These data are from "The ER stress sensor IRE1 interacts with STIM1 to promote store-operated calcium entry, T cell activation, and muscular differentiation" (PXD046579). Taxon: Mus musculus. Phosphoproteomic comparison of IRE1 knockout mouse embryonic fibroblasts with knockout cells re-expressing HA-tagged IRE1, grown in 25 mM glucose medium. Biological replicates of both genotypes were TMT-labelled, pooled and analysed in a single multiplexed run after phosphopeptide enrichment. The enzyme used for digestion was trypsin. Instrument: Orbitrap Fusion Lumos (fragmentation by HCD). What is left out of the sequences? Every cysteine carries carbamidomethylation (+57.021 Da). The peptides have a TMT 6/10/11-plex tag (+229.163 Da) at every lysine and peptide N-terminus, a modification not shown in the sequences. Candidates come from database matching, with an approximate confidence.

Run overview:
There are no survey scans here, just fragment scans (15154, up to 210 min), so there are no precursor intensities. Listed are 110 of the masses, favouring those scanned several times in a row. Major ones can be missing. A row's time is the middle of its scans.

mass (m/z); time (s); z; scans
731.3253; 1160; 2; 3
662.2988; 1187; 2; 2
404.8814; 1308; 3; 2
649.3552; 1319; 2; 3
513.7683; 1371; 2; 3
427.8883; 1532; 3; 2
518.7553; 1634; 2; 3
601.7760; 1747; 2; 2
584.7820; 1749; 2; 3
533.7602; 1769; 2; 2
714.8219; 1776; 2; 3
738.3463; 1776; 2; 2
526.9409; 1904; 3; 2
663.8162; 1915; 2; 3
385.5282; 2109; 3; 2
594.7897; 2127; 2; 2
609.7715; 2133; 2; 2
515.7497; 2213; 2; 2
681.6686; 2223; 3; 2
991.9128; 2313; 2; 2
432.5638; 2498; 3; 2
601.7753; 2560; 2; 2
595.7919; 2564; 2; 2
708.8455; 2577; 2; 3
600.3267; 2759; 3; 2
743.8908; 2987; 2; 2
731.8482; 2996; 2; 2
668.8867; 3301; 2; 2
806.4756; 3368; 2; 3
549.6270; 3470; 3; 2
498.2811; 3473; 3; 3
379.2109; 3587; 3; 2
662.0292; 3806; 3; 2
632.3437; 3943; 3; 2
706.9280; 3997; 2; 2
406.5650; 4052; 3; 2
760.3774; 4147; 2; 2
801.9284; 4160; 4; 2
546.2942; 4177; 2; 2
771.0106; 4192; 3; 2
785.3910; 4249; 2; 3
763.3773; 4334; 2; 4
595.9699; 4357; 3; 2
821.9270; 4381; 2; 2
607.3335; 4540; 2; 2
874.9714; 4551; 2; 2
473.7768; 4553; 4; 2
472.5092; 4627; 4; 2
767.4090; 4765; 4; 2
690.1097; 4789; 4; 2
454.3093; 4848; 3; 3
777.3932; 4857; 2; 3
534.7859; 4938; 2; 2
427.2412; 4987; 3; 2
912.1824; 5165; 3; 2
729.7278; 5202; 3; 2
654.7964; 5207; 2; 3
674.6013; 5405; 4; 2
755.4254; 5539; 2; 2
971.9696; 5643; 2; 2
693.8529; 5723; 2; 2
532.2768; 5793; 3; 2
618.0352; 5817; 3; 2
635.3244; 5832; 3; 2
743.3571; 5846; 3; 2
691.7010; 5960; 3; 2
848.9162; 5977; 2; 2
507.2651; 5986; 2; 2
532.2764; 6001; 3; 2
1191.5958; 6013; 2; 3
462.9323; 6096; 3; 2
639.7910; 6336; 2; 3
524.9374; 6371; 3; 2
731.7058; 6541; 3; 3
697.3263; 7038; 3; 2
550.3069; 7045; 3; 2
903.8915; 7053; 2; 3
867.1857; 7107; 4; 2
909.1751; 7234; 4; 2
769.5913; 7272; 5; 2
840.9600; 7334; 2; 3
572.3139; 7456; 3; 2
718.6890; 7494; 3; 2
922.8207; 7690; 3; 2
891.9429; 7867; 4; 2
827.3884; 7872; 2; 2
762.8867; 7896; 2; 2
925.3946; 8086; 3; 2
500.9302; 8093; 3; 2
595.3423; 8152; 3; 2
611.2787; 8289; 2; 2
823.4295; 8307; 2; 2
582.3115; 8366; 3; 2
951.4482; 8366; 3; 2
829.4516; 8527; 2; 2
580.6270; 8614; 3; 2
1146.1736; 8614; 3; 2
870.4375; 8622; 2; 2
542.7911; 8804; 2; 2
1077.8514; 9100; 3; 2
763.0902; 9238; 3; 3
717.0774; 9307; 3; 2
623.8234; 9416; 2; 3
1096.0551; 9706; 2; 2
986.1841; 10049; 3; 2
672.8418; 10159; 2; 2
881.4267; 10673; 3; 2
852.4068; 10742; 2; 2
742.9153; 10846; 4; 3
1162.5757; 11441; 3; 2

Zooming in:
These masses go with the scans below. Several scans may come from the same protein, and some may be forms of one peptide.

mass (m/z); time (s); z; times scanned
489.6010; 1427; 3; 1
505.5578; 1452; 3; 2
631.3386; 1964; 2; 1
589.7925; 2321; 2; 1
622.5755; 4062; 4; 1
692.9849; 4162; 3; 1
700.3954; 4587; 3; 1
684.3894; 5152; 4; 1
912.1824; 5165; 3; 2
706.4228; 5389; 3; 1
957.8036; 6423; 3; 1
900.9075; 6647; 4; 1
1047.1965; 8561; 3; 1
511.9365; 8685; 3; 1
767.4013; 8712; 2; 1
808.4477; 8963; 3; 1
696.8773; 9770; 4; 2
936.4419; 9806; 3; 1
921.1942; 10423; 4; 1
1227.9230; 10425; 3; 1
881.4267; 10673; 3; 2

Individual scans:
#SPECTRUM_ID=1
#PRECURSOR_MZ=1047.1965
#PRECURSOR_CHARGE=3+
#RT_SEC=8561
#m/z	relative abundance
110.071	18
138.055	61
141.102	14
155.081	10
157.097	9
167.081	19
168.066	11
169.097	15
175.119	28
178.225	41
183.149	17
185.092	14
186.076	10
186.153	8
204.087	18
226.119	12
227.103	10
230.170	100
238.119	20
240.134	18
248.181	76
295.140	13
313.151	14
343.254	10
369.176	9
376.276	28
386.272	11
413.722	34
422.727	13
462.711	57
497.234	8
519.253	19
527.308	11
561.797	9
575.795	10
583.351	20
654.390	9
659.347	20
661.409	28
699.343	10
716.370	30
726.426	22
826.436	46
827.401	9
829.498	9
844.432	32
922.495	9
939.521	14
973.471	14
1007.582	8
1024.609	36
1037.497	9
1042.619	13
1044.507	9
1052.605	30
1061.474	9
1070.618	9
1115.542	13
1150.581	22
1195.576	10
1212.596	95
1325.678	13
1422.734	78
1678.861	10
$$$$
Peptide candidates:
- RQS(+79.97)AGDLLPSAGPSAPLPAAEQGPGGTTAR: 0.99
Protein: TBC1 domain family member 12 (Tbc1d12, Q6A039)
Ion assignments:
mz,ion
175.119,y1+
659.347,y7+
716.370,y8+
844.432,y9+
973.471,y10+
1044.507,y11+
1115.542,y12+
1212.596,y13+
1325.678,y14+
1422.734,y15+
386.272,b1+
462.711,b6++
1037.497,b7+
519.253,b7++
1150.581,b8+
575.795,b8++
699.343,y8-NH3+
827.401,y9-NH3+
1195.576,y13-NH3+
583.351,b3-H3PO4+
654.390,b4-H3PO4+
826.436,b6-H3PO4+
413.722,b6-H3PO4++
939.521,b7-H3PO4+
1052.605,b8-H3PO4+
141.102,internal-AP-CO
155.081,internal-GP
157.097,internal-PS-CO
167.081,internal-PS-H2O
169.097,internal-AP
185.092,internal-PS
226.119,internal-AGP
240.134,internal-PAA
313.151,internal-PSAG
369.176,internal-PAAE
497.234,internal-PAAEQ
230.170,whole tag

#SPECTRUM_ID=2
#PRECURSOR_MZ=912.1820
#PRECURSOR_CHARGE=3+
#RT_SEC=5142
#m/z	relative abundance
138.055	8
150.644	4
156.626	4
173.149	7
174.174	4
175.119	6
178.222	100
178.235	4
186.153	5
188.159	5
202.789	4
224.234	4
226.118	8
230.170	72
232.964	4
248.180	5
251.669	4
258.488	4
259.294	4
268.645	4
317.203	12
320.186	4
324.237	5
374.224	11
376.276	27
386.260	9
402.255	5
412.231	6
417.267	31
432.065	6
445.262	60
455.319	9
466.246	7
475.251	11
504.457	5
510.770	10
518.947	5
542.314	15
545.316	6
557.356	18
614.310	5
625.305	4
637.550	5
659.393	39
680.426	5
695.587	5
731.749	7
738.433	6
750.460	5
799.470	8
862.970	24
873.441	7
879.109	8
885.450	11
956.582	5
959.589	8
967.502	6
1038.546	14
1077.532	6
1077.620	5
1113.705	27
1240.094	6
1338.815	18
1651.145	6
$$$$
Peptide candidates:
- SGAPPPSGSAVSTAPQPKPADK: 0.99
Protein: SRSF protein kinase 1 (Srpk1, O70551)
Ion assignments:
mz,ion
376.276,y1+
659.393,y4+
1113.705,y6+
557.356,y6++
1338.815,y8+
799.470,y11++
317.203,b1+
374.224,b2+
445.262,b3+
542.314,b4+
967.502,b9+
1038.546,b10+
545.316,y3-NH3+
417.267,a3+
226.118,internal-GAP
680.426,internal-PQPK
738.433,internal-PKPAD
230.170,whole tag

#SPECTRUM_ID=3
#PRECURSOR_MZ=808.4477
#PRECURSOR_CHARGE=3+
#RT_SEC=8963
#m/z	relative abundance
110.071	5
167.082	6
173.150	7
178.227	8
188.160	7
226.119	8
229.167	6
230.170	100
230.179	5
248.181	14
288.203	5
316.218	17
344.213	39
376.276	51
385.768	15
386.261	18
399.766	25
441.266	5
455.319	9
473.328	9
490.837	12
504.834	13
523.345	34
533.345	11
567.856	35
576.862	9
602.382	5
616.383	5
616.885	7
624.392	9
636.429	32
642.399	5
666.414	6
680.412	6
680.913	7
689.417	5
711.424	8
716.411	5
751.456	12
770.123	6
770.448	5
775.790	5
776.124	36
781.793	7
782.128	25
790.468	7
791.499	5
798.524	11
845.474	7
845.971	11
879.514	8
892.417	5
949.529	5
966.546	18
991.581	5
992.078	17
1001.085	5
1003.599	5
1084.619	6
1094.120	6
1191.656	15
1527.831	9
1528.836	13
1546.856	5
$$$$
Peptide candidates:
- NPKPLGS(+79.97)PQSQDLFK: 0.99
Protein: Cell division cycle-associated protein 2 (Cdca2, Q14B71)
Ion assignments:
mz,ion
376.276,y1+
523.345,y2+
636.429,y3+
751.456,y4+
879.514,y5+
966.546,y6+
1191.656,y8+
344.213,b1+
441.266,b2+
798.524,b3+
399.766,b3++
504.834,b5++
533.345,b6++
1527.831,y12-H3PO4+
991.581,y14-H3PO4++
567.856,b7-H3PO4++
616.383,b8-H3PO4++
680.412,b9-H3PO4++
845.474,b12-H3PO4++
316.218,a1+
775.790,p-H3PO4+++
226.119,internal-PQ
455.319,internal-PK
230.170,whole tag
616.885,b8-H3PO4++ M+1
680.913,b9-H3PO4++ M+1
845.971,b12-H3PO4++ M+1
1528.836,y12-H3PO4+ M+1

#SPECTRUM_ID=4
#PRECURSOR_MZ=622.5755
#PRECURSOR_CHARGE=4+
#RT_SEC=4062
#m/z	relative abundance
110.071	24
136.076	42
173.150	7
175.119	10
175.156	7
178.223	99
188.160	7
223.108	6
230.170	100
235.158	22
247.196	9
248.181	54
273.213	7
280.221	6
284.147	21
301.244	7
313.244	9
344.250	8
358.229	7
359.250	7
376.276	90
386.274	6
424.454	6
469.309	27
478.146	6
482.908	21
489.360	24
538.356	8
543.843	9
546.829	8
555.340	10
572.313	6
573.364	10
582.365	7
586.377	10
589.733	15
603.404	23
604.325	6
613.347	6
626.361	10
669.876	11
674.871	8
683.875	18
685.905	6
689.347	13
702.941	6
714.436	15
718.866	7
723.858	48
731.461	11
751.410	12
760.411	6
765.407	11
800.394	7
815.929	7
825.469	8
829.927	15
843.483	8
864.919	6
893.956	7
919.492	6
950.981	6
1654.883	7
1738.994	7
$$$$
Peptide candidates:
- RT(+79.97)PGRPTSSQSYEQNIK: 0.98
Protein: Eukaryotic translation initiation factor 4E type 2 (Eif4e2, Q8BMB3)
Ion assignments:
mz,ion
376.276,y1+
489.360,y2+
603.404,y3+
731.461,y4+
386.274,b1+
284.147,b2++
689.347,b10++
359.250,y1-NH3+
586.377,y3-NH3+
714.436,y4-NH3+
843.483,y5-NH3+
469.309,b2-H3PO4+
235.158,b2-H3PO4++
683.875,b11-H3PO4++
723.858,b11-H2O++
765.407,b12-H3PO4++
829.927,b13-H3PO4++
893.956,b14-H3PO4++
950.981,b15-H3PO4++
136.076,imm Y
230.170,whole tag

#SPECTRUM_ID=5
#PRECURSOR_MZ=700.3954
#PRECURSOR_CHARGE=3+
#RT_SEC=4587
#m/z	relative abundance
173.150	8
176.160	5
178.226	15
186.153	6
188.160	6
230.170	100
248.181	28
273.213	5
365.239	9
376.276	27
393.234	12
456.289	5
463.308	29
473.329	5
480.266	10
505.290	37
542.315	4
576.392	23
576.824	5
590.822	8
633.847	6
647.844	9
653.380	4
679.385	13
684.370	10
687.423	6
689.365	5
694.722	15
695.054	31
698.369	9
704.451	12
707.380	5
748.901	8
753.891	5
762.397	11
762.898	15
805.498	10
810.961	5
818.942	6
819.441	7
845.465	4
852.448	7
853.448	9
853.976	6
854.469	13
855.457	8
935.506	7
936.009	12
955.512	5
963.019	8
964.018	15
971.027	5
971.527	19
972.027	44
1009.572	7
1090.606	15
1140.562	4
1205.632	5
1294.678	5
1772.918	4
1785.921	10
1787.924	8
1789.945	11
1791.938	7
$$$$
Peptide candidates:
- YSGKDGNNTQLSK: 0.99
Protein: Protein S100-A11 (S100a11, P50543)
Ion assignments:
mz,ion
376.276,y1+
463.308,y2+
576.392,y3+
704.451,y4+
805.498,y5+
1090.606,y8+
1205.632,y9+
853.976,y12++
393.234,b1+
480.266,b2+
1009.572,b5+
505.290,b5++
590.822,b7++
1294.678,b8+
647.844,b8++
698.369,b9++
762.397,b10++
818.942,b11++
687.423,y4-NH3+
845.465,y12-NH3++
689.365,b9-H2O++
853.448,b12-H2O++
365.239,a1+
694.722,p-NH3+++
230.170,whole tag
695.054,p-NH3+++ M+1
762.898,b10++ M+1
819.441,b11++ M+1

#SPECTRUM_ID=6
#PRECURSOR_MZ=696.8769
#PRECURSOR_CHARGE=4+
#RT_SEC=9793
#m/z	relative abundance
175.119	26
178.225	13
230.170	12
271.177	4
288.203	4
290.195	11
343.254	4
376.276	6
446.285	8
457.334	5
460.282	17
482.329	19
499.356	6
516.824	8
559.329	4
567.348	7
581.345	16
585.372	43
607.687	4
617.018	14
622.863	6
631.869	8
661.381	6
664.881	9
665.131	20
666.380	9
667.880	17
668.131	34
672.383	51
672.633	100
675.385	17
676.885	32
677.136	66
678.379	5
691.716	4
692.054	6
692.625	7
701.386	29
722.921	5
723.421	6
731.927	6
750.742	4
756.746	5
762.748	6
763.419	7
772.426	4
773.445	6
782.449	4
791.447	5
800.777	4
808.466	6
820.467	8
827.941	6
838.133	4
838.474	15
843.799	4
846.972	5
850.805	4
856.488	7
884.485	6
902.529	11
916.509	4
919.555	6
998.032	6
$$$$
Peptide candidates:
- IRPPPELETSLTERPSS(+79.97)PSLLR: 0.75
- IRPPPELETSLTERPS(+79.97)SPSLLR: 0.10
- IRPPPELETS(+79.97)LTERPSSPSLLR: 0.05
Protein: Transmembrane protein 237 (Tmem237, Q3V0J1)
Ion assignments (best match):
mz,ion
175.119,y1+
288.203,y2+
585.372,y5+
343.254,b1+
499.356,b2+
919.555,b6+
460.282,b6++
516.824,b7++
581.345,b8++
631.869,b9++
675.385,b10++
731.927,b11++
782.449,b12++
846.972,b13++
617.018,b14+++
678.379,b16+++
271.177,y2-NH3+
838.474,y8-H3PO4+
763.419,y14-H3PO4++
827.941,y15-H3PO4++
884.485,y16-H3PO4++
482.329,b2-NH3+
290.195,b3-NH3++
902.529,b6-NH3+
622.863,b9-H2O++
666.380,b10-H2O++
722.921,b11-H2O++
723.421,b11-NH3++
773.445,b12-H2O++
916.509,b14-NH3++
672.383,p-H3PO4++++
692.625,p-NH3++++
230.170,whole tag
672.633,p-H3PO4++++ M+1

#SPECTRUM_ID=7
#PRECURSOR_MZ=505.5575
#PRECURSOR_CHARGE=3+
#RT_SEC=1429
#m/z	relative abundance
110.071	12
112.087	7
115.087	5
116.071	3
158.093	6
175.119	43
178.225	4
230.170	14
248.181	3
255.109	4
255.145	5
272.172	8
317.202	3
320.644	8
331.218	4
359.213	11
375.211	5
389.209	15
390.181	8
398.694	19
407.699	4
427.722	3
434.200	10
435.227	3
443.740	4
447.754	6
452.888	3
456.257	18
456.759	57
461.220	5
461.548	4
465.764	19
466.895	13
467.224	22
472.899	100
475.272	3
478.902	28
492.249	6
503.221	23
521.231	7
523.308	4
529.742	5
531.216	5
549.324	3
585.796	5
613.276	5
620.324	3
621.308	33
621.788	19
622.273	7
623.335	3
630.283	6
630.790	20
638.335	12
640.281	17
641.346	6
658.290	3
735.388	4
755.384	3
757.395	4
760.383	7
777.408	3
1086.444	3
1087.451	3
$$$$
Peptide candidates:
- EFDRHS(+79.97)GSDR: 0.99
Protein: SERPINE1 mRNA-binding protein 1 (Serbp1, Q9CY58)
Ion assignments:
mz,ion
175.119,y1+
434.200,y4+
359.213,b1+
621.308,b3+
777.408,b4+
389.209,b4++
158.093,y1-NH3+
503.221,y5-H3PO4+
640.281,y6-H3PO4+
320.644,y6-H3PO4++
398.694,y7-H3PO4++
529.742,y9-H3PO4++
760.383,b4-NH3+
492.249,b6-H3PO4++
621.788,b9-H3PO4++
331.218,a1+
472.899,p-H3PO4+++
110.071,imm H
112.087,imm R-NH3
230.170,whole tag

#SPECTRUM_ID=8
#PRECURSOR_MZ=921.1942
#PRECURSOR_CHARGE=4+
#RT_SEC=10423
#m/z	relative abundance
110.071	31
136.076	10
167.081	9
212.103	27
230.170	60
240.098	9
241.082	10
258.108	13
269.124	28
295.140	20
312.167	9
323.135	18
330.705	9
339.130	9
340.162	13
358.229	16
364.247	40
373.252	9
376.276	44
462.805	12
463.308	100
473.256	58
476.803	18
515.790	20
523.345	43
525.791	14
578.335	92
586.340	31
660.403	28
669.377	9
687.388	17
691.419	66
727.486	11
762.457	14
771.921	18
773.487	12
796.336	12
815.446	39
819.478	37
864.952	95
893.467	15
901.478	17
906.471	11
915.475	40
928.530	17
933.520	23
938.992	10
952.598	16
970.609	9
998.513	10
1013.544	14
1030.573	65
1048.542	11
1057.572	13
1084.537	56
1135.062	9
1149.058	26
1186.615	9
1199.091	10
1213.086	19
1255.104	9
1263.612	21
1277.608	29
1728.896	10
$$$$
Peptide candidates:
- QDITQLEESIRADT(+79.97)PSGDEQEPNGALDSK: 0.60
- QDITQLEESIRADTPS(+79.97)GDEQEPNGALDSK: 0.35
Protein: SRSF protein kinase 1 (Srpk1, O70551)
Ion assignments (best match):
mz,ion
376.276,y1+
463.308,y2+
578.335,y3+
691.419,y4+
762.457,y5+
819.478,y6+
933.520,y7+
1030.573,y8+
515.790,y8++
358.229,b1+
473.256,b2+
586.340,b3+
687.388,b4+
815.446,b5+
928.530,b6+
1057.572,b7+
1186.615,b8+
771.921,b11++
1728.896,b13+
864.952,b13++
1013.544,y8-NH3+
669.377,b4-H2O+
906.471,b14-H3PO4++
998.513,b16-H3PO4++
1084.537,b18-H3PO4++
1149.058,b19-H3PO4++
1213.086,b20-H3PO4++
1277.608,b21-H3PO4++
212.103,internal-PN
240.098,internal-EQ-H2O
258.108,internal-EQ
269.124,internal-PNG
340.162,internal-PNGA
230.170,whole tag

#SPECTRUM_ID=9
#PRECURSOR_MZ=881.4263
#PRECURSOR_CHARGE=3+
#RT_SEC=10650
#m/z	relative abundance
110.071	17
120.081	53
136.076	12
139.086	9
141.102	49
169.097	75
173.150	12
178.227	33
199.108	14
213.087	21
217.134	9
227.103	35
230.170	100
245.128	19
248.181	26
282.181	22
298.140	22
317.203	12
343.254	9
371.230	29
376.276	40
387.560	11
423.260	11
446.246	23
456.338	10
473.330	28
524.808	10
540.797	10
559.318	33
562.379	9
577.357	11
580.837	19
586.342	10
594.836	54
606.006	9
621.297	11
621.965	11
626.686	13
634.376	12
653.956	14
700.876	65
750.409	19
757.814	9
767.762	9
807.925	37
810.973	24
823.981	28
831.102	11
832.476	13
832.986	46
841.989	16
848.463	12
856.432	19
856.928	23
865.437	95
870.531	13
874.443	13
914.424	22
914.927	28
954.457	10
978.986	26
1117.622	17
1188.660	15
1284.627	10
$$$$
Peptide candidates:
- TDKSSAS(+79.97)APDVDDPEAFPALA: 0.75
- TDKSS(+79.97)ASAPDVDDPEAFPALA: 0.10
- TDKS(+79.97)SASAPDVDDPEAFPALA: 0.05
Protein: SERPINE1 mRNA-binding protein 1 (Serbp1, Q9CY58)
Ion assignments (best match):
mz,ion
371.230,y4+
446.246,b2+
524.808,b6++
914.424,b13++
1117.622,b7-H3PO4+
559.318,b7-H3PO4++
1188.660,b8-H3PO4+
594.836,b8-H3PO4++
700.876,b10-H3PO4++
750.409,b11-H3PO4++
807.925,b12-H3PO4++
865.437,b13-H3PO4++
282.181,internal-PAL
298.140,internal-PEA
120.081,imm F
230.170,whole tag
914.927,b13++ M+1

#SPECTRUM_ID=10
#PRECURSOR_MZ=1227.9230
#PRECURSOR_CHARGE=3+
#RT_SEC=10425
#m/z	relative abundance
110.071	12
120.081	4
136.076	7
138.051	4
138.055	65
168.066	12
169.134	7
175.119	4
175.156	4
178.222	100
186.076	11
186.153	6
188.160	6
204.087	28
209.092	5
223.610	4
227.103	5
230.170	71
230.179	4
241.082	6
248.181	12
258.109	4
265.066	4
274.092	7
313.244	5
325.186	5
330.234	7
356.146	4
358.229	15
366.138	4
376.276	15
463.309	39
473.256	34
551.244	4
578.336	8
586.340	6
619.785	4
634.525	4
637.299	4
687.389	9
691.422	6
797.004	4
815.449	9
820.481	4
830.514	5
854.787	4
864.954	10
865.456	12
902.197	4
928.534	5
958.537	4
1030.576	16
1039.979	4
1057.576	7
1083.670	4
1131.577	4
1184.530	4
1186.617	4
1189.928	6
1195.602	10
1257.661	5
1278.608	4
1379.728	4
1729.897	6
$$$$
Peptide candidates:
- QDITQLEESIRADT(+79.97)PSGDEQEPNGALDSK: 0.65
- QDITQLEESIRADTPS(+79.97)GDEQEPNGALDSK: 0.30
Protein: SRSF protein kinase 1 (Srpk1, O70551)
Ion assignments (best match):
mz,ion
376.276,y1+
463.309,y2+
578.336,y3+
691.422,y4+
1030.576,y8+
358.229,b1+
473.256,b2+
586.340,b3+
687.389,b4+
815.449,b5+
928.534,b6+
1057.576,b7+
1186.617,b8+
864.954,b13++
330.234,a1+
230.170,whole tag
865.456,b13++ M+1

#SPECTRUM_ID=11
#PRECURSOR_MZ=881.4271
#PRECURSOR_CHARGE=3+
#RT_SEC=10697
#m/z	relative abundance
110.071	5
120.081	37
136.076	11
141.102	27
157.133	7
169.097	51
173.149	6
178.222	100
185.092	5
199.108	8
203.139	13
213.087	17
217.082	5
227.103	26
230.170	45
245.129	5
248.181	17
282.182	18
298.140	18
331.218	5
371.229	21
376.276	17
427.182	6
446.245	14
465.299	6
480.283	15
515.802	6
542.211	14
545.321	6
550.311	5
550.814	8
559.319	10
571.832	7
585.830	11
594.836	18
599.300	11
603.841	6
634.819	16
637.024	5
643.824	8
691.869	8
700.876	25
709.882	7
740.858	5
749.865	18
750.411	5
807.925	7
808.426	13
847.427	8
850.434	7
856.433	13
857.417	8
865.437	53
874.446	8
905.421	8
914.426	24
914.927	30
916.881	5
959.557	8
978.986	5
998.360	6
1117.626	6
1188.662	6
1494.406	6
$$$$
Peptide candidates:
- TDKSS(+79.97)ASAPDVDDPEAFPALA: 0.55
- TDKS(+79.97)SASAPDVDDPEAFPALA: 0.40
Protein: SERPINE1 mRNA-binding protein 1 (Serbp1, Q9CY58)
Ion assignments (best match):
mz,ion
203.139,y2+
371.229,y4+
331.218,b1+
446.245,b2+
643.824,b8++
749.865,b10++
914.426,b13++
959.557,b5-H3PO4+
480.283,b5-H3PO4++
515.802,b6-H3PO4++
1117.626,b7-H3PO4+
559.319,b7-H3PO4++
599.300,b7-H2O++
1188.662,b8-H3PO4+
594.836,b8-H3PO4++
634.819,b8-H2O++
700.876,b10-H3PO4++
740.858,b10-H2O++
750.411,b11-H3PO4++
807.925,b12-H3PO4++
865.437,b13-H3PO4++
905.421,b13-H2O++
282.182,internal-PAL
298.140,internal-PEA
427.182,internal-PDVD
542.211,internal-PDVDD
120.081,imm F
230.170,whole tag
808.426,b12-H3PO4++ M+1
914.927,b13++ M+1

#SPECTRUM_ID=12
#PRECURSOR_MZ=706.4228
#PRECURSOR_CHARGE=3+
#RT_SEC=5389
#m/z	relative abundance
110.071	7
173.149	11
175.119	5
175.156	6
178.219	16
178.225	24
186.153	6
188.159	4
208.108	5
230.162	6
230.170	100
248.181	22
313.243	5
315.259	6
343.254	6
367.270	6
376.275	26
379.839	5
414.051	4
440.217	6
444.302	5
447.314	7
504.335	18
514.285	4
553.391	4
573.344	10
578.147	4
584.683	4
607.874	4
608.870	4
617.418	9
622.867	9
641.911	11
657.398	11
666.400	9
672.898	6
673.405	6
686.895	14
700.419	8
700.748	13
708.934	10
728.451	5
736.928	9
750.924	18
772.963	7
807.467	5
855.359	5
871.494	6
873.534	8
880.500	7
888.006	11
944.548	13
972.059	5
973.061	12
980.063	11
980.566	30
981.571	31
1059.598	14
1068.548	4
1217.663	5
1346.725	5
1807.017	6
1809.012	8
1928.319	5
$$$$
Peptide candidates:
- LTEQKGEQQIQK: 0.99
Protein: FACT complex subunit SPT16 (Supt16h, Q920B9)
Ion assignments:
mz,ion
376.275,y1+
504.335,y2+
617.418,y3+
873.534,y5+
1059.598,y7+
708.934,y8++
772.963,y9++
888.006,y11++
343.254,b1+
444.302,b2+
573.344,b3+
622.867,b7++
686.895,b8++
750.924,b9++
807.467,b10++
871.494,b11++
728.451,y4-NH3+
315.259,a1+
700.419,p-H2O+++
700.748,p-NH3+++
230.170,whole tag

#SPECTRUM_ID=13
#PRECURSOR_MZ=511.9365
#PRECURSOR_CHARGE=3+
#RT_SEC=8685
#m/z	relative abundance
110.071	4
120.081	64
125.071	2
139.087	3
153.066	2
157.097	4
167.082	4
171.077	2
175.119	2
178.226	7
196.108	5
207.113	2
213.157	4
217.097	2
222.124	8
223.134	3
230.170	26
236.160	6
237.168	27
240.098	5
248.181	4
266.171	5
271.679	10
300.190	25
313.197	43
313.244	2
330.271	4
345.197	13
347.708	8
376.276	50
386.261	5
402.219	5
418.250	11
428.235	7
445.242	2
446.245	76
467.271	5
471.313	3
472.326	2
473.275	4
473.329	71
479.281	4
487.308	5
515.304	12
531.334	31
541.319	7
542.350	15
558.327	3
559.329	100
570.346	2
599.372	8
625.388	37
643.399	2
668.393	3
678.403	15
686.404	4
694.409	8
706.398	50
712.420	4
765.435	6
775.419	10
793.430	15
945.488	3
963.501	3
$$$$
Peptide candidates:
- DTIFSTS(+79.97)PK: 0.99
Protein: Ubiquitin carboxyl-terminal hydrolase 36 (Usp36, B1AQJ2)
Ion assignments:
mz,ion
376.276,y1+
473.329,y2+
237.168,y2++
345.197,b1+
446.245,b2+
559.329,b3+
706.398,b4+
793.430,b5+
542.350,y3-H3PO4+
271.679,y3-H3PO4++
643.399,y4-H3PO4+
428.235,b2-H2O+
541.319,b3-H2O+
775.419,b5-H2O+
963.501,b7-H3PO4+
418.250,a2+
531.334,a3+
678.403,a4+
765.435,a5+
479.281,p-H3PO4+++
120.081,imm F
230.170,whole tag

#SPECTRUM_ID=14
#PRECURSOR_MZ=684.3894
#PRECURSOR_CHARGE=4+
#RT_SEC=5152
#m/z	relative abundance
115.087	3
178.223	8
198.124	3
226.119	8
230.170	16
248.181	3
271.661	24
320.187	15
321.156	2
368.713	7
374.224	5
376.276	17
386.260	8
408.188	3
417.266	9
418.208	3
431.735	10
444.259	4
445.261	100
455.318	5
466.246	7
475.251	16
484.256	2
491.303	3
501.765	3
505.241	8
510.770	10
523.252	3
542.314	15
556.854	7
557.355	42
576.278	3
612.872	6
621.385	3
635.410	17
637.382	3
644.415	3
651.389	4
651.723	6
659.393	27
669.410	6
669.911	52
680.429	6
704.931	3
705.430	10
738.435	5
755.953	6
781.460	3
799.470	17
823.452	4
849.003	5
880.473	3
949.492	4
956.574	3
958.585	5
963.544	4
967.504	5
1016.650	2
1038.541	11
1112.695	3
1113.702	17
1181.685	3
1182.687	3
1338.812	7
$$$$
Same neutral mass as scan 2, in a different charge state and at about the same time. Recurring here: that scan's b9+, b10+, y1+, y4+, y6+, y6++, y8+ and y11++.
Peptide candidates:
- SGAPPPSGSAVSTAPQPKPADK: 0.99
Protein: SRSF protein kinase 1 (Srpk1, O70551)
Ion assignments:
mz,ion
376.276,y1+
491.303,y2+
659.393,y4+
1016.650,y5+
1113.702,y6+
557.355,y6++
621.385,y7++
1338.812,y8+
669.911,y8++
705.430,y9++
755.953,y10++
799.470,y11++
849.003,y12++
374.224,b2+
445.261,b3+
542.314,b4+
823.452,b7+
880.473,b8+
967.504,b9+
1038.541,b10+
612.872,y7-NH3++
949.492,b9-H2O+
417.266,a3+
198.124,internal-PQ-CO
226.119,internal-PQ
455.318,internal-PK
523.252,internal-PPPSGS
680.429,internal-PQPK
738.435,internal-PKPAD
230.170,whole tag

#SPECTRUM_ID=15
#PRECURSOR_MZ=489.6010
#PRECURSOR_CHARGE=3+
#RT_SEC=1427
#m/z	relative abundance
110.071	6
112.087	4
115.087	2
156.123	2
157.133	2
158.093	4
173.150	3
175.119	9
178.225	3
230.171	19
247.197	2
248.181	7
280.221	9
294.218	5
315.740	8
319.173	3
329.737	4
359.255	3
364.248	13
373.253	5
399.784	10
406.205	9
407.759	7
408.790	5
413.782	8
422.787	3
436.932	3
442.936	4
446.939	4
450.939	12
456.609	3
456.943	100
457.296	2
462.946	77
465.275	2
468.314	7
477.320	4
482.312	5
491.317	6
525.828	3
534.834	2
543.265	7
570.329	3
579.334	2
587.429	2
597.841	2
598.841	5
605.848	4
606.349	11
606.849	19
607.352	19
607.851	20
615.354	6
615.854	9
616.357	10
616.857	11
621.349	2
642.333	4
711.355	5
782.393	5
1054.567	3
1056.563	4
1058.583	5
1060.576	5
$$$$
Peptide candidates:
- KAS(+79.97)VHSSGR: 0.99
Protein: FACT complex subunit SPT16 (Supt16h, Q920B9)
Ion assignments:
mz,ion
175.119,y1+
319.173,y3+
406.205,y4+
543.265,y5+
642.333,y6+
587.429,b1+
294.218,b1++
329.737,b2++
158.093,y1-NH3+
711.355,y7-H3PO4+
782.393,y8-H3PO4+
364.248,b3-H3PO4++
413.782,b4-H3PO4++
482.312,b5-H3PO4++
525.828,b6-H3PO4++
456.943,p-H3PO4+++
110.071,imm H
112.087,imm R-NH3
230.171,whole tag

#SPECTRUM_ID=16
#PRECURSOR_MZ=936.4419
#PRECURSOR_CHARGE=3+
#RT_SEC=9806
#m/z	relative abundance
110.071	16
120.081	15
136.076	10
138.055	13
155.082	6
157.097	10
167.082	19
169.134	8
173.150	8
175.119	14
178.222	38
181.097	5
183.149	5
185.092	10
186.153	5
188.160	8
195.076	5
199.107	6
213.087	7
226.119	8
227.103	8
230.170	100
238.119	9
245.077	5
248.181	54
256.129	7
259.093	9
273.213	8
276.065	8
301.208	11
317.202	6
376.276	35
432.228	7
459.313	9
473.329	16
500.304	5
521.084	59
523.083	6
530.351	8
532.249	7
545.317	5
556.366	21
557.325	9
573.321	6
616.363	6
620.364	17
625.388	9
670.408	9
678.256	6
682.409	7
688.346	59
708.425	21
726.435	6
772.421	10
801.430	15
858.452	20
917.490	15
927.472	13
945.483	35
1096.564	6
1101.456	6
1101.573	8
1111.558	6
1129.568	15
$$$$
Peptide candidates:
- ATGNDIGSPSPSAFCDLTS(+79.97)PM(+15.99)K: 0.80
- ATGNDIGSPSPSAFCDLT(+79.97)SPM(+15.99)K: 0.10
- other: 0.10
Protein: Ubiquitin carboxyl-terminal hydrolase 36 (Usp36, B1AQJ2)
Ion assignments (best match):
mz,ion
376.276,y1+
620.364,y3+
301.208,b1+
573.321,b4+
688.346,b5+
801.430,b6+
858.452,b7+
945.483,b8+
1129.568,b10+
459.313,y2-CH4SO+
556.366,y3-CH4SO+
927.472,b8-H2O+
1111.558,b10-H2O+
273.213,a1+
917.490,a8+
1101.573,a10+
238.119,internal-PSA-H2O
256.129,internal-PSA
678.256,internal-PSAFCD
120.081,imm F
230.170,whole tag

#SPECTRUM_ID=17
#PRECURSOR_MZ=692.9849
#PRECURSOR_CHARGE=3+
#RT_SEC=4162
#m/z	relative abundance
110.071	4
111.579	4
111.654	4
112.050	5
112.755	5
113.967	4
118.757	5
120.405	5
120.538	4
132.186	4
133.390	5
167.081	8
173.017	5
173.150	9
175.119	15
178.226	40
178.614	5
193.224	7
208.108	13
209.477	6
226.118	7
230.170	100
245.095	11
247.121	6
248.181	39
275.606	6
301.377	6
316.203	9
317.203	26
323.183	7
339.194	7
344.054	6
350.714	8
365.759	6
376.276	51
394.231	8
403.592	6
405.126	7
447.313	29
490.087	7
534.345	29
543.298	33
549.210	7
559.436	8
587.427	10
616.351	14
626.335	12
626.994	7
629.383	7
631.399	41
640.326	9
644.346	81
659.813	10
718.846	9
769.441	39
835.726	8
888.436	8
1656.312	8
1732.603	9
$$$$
Peptide candidates:
- SPETPM(+15.99)CGSSS(+79.97)PSAK: 0.90
Protein: Cell division cycle-associated protein 2 (Cdca2, Q14B71)
Ion assignments:
mz,ion
376.276,y1+
447.313,y2+
534.345,y3+
631.399,y4+
316.203,y4++
317.203,b1+
543.298,b3+
644.346,b4+
888.436,b6+
350.714,y5-H3PO4++
394.231,y6-H3PO4++
718.846,y12-H3PO4++
626.335,b4-H2O+
616.351,a4+
245.095,internal-PM(+15.99)
405.126,internal-PM(+15.99)C
230.170,whole tag

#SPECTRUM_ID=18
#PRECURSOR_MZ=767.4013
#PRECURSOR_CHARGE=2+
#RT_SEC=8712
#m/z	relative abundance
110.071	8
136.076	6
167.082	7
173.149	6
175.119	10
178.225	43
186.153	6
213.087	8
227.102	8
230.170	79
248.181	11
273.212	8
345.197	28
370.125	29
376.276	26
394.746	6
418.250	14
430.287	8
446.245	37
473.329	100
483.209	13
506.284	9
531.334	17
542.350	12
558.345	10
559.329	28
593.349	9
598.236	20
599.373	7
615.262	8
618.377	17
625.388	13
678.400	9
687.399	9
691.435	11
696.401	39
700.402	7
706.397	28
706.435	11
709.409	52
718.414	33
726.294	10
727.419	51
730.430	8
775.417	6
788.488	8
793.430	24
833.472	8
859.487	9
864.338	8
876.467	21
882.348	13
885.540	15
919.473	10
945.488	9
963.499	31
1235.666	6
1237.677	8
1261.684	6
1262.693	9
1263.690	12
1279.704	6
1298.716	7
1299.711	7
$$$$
Same neutral mass as scan 13, at another charge and at about the same time. Recurring here: that scan's b1+, b2+, b3+, b4+, b5+, y1+ and y2+.
Peptide candidates:
- DTIFSTS(+79.97)PK: 0.95
Protein: Ubiquitin carboxyl-terminal hydrolase 36 (Usp36, B1AQJ2)
Ion assignments:
mz,ion
376.276,y1+
473.329,y2+
345.197,b1+
446.245,b2+
559.329,b3+
706.397,b4+
793.430,b5+
542.350,y3-H3PO4+
730.430,y5-H3PO4+
775.417,b5-H2O+
876.467,b6-H2O+
963.499,b7-H3PO4+
418.250,a2+
531.334,a3+
678.400,a4+
718.414,p-H3PO4++
230.170,whole tag

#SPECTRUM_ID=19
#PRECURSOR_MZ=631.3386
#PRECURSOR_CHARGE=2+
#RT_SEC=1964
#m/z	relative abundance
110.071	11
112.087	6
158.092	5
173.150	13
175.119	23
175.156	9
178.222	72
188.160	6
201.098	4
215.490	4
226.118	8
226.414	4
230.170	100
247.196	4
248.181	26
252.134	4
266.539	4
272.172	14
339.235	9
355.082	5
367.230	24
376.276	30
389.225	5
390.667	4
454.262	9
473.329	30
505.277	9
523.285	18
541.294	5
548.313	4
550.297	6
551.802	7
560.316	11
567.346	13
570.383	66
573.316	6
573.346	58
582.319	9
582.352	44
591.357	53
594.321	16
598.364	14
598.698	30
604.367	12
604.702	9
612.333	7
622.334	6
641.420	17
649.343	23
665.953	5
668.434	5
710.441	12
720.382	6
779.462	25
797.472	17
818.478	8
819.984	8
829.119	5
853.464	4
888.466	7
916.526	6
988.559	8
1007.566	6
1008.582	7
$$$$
Peptide candidates:
- HSS(+79.97)APPK: 0.99
Protein: FACT complex subunit SPT16 (Supt16h, Q920B9) (or a close relative)
Ion assignments:
mz,ion
376.276,y1+
473.329,y2+
570.383,y3+
641.420,y4+
367.230,b1+
454.262,b2+
710.441,y5-H3PO4+
797.472,y6-H3PO4+
523.285,b3-H3PO4+
594.321,b4-H3PO4+
339.235,a1+
582.352,p-H3PO4++
622.334,p-H2O++
110.071,imm H
230.170,whole tag

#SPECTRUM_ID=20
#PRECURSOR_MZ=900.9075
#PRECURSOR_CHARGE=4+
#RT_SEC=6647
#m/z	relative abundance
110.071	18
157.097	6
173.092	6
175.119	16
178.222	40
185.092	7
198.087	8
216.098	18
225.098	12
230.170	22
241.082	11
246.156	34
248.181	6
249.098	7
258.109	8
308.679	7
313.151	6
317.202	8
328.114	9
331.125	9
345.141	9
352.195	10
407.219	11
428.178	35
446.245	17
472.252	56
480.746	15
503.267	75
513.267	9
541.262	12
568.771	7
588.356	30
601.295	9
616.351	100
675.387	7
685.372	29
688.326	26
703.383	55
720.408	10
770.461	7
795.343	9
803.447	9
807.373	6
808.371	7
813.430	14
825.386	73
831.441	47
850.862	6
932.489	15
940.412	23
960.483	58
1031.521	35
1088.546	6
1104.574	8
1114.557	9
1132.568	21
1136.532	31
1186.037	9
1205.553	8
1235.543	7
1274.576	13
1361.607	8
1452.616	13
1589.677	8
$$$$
Peptide candidates:
- SEGLSQEATPSQDLIQHSCS(+79.97)PVDHSEPEAR: 0.95
Protein: Ubiquitin carboxyl-terminal hydrolase 36 (Usp36, B1AQJ2)
Ion assignments:
mz,ion
175.119,y1+
246.156,y2+
472.252,y4+
601.295,y5+
688.326,y6+
825.386,y7+
940.412,y8+
1136.532,y10+
568.771,y10++
317.202,b1+
446.245,b2+
503.267,b3+
616.351,b4+
703.383,b5+
831.441,b6+
960.483,b7+
1031.521,b8+
1132.568,b9+
807.373,y7-H2O+
1205.553,y11-H3PO4+
1452.616,y13-H3PO4+
1589.677,y14-H3PO4+
795.343,y14-H3PO4++
1186.037,y21-H3PO4++
685.372,b5-H2O+
813.430,b6-H2O+
1114.557,b9-H2O+
588.356,a4+
675.387,a5+
803.447,a6+
932.489,a7+
1104.574,a9+
157.097,internal-PS-CO
173.092,internal-AT
185.092,internal-PS
198.087,internal-SQ-H2O
216.098,internal-SQ
225.098,internal-HS
258.109,internal-QE
313.151,internal-PSQ
331.125,internal-SQD
345.141,internal-SQE
428.178,internal-PSQD
541.262,internal-PSQDL
110.071,imm H
230.170,whole tag
808.371,y7-H2O+ M+1

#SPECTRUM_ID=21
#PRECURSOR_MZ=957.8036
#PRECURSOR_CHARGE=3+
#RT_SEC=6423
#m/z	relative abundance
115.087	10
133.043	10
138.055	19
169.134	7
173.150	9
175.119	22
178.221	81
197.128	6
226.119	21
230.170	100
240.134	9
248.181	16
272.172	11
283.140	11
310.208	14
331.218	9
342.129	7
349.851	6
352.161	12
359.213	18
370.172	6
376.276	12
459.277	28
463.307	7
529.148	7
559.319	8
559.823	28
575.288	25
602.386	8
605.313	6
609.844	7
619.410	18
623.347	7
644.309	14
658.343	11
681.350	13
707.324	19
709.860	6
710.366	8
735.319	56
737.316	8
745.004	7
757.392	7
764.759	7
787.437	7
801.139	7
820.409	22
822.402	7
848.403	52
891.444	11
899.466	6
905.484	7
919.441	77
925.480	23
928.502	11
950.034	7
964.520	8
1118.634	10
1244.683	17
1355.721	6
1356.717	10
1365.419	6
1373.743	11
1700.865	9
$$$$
Peptide candidates:
- ESECLAPQGSLQGS(+79.97)PVSTDSKR: 0.85
- other: 0.15
Protein: Cell division cycle-associated protein 2 (Cdca2, Q14B71)
Ion assignments:
mz,ion
175.119,y1+
619.410,y3+
310.208,y3++
1118.634,y8+
559.823,y8++
359.213,b1+
575.288,b3+
735.319,b4+
848.403,b5+
919.441,b6+
602.386,y3-NH3+
905.484,y6-NH3+
1244.683,y10-H3PO4+
331.218,a1+
707.324,a4+
820.409,a5+
891.444,a6+
283.140,internal-PQG
370.172,internal-PQGS
133.043,imm C(cam)
230.170,whole tag

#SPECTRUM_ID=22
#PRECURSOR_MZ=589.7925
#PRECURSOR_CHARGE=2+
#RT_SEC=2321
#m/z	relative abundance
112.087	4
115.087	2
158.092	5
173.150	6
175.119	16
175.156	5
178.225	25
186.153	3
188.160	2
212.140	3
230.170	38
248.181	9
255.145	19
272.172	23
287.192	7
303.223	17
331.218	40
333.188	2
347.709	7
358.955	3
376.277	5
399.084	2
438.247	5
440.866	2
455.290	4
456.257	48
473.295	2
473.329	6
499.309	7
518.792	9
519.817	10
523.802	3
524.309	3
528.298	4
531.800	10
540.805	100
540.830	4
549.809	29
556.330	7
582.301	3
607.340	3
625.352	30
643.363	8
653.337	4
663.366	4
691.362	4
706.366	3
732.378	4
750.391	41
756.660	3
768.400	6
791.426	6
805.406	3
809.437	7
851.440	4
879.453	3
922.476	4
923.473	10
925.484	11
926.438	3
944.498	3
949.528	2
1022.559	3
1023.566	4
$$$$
Peptide candidates:
- TPAGS(+79.97)PSPR: 0.80
- TPAGSPS(+79.97)PR: 0.20
Protein: Ubiquitin carboxyl-terminal hydrolase 36 (Usp36, B1AQJ2)
Ion assignments (best match):
mz,ion
175.119,y1+
272.172,y2+
456.257,y4+
331.218,b1+
499.309,b3+
556.330,b4+
158.092,y1-NH3+
255.145,y2-NH3+
438.247,y4-H2O+
582.301,y6-H3PO4+
653.337,y7-H3PO4+
750.391,y8-H3PO4+
625.352,b5-H3PO4+
809.437,b7-H3PO4+
303.223,a1+
540.805,p-H3PO4++
112.087,imm R-NH3
230.170,whole tag

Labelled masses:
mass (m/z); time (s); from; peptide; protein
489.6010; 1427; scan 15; KAS(+79.97)VHSSGR; Supt16h
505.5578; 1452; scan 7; EFDRHS(+79.97)GSDR; Serbp1
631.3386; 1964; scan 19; HSS(+79.97)APPK; Supt16h (or a close relative)
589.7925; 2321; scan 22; TPAGS(+79.97)PSPR (site uncertain); Usp36
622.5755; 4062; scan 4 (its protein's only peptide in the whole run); RT(+79.97)PGRPTSSQSYEQNIK; Eif4e2 (rests on one peptide)
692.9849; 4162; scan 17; SPETPM(+15.99)CGSSS(+79.97)PSAK; Cdca2
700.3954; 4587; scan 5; YSGKDGNNTQLSK; S100a11
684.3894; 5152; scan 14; SGAPPPSGSAVSTAPQPKPADK; Srpk1
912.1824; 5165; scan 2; SGAPPPSGSAVSTAPQPKPADK; Srpk1
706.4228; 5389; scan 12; LTEQKGEQQIQK; Supt16h
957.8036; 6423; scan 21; ESECLAPQGSLQGS(+79.97)PVSTDSKR; Cdca2
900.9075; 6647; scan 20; SEGLSQEATPSQDLIQHSCS(+79.97)PVDHSEPEAR; Usp36
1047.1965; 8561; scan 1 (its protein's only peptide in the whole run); RQS(+79.97)AGDLLPSAGPSAPLPAAEQGPGGTTAR; Tbc1d12 (rests on one peptide)
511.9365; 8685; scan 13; DTIFSTS(+79.97)PK; Usp36
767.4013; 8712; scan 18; DTIFSTS(+79.97)PK; Usp36
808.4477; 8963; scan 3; NPKPLGS(+79.97)PQSQDLFK; Cdca2
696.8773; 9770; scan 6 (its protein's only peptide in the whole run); IRPPPELETSLTERPSS(+79.97)PSLLR (site uncertain); Tmem237 (rests on one peptide)
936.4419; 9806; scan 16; ATGNDIGSPSPSAFCDLTS(+79.97)PM(+15.99)K (site uncertain); Usp36
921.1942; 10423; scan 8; QDITQLEESIRADT(+79.97)PSGDEQEPNGALDSK (site uncertain); Srpk1
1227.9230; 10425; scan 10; QDITQLEESIRADT(+79.97)PSGDEQEPNGALDSK (site uncertain); Srpk1
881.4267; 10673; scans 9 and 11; TDKSSAS(+79.97)APDVDDPEAFPALA (site uncertain); Serbp1

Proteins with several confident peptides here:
- Scans 2, 8, 10 and 14: 2 peptides of SRSF protein kinase 1 (Srpk1, O70551). These scans cover residues 241-262 and 435-463 of its 648 residues.
- Scans 3, 17 and 21: 3 peptides of Cell division cycle-associated protein 2 (Cdca2, Q14B71). These scans cover residues 286-300, 706-720 and 745-766 of its 982 residues.
- Scans 7, 9 and 11: 2 peptides of SERPINE1 mRNA-binding protein 1 (Serbp1, Q9CY58). These scans cover residues 192-201 and 387-407 of its 407 residues.
- Scans 12, 15 and 19: 3 peptides of FACT complex subunit SPT16 (Supt16h, Q920B9). These scans cover residues 493-504, 1021-1029 and 1037-1043 of its 1047 residues. 1 of the peptides could also come from a close relative.
- Scans 13, 16, 18, 20 and 22: 4 peptides of Ubiquitin carboxyl-terminal hydrolase 36 (Usp36, B1AQJ2). These scans cover residues 508-516, 572-580, 698-719 and 899-928 of its 1098 residues.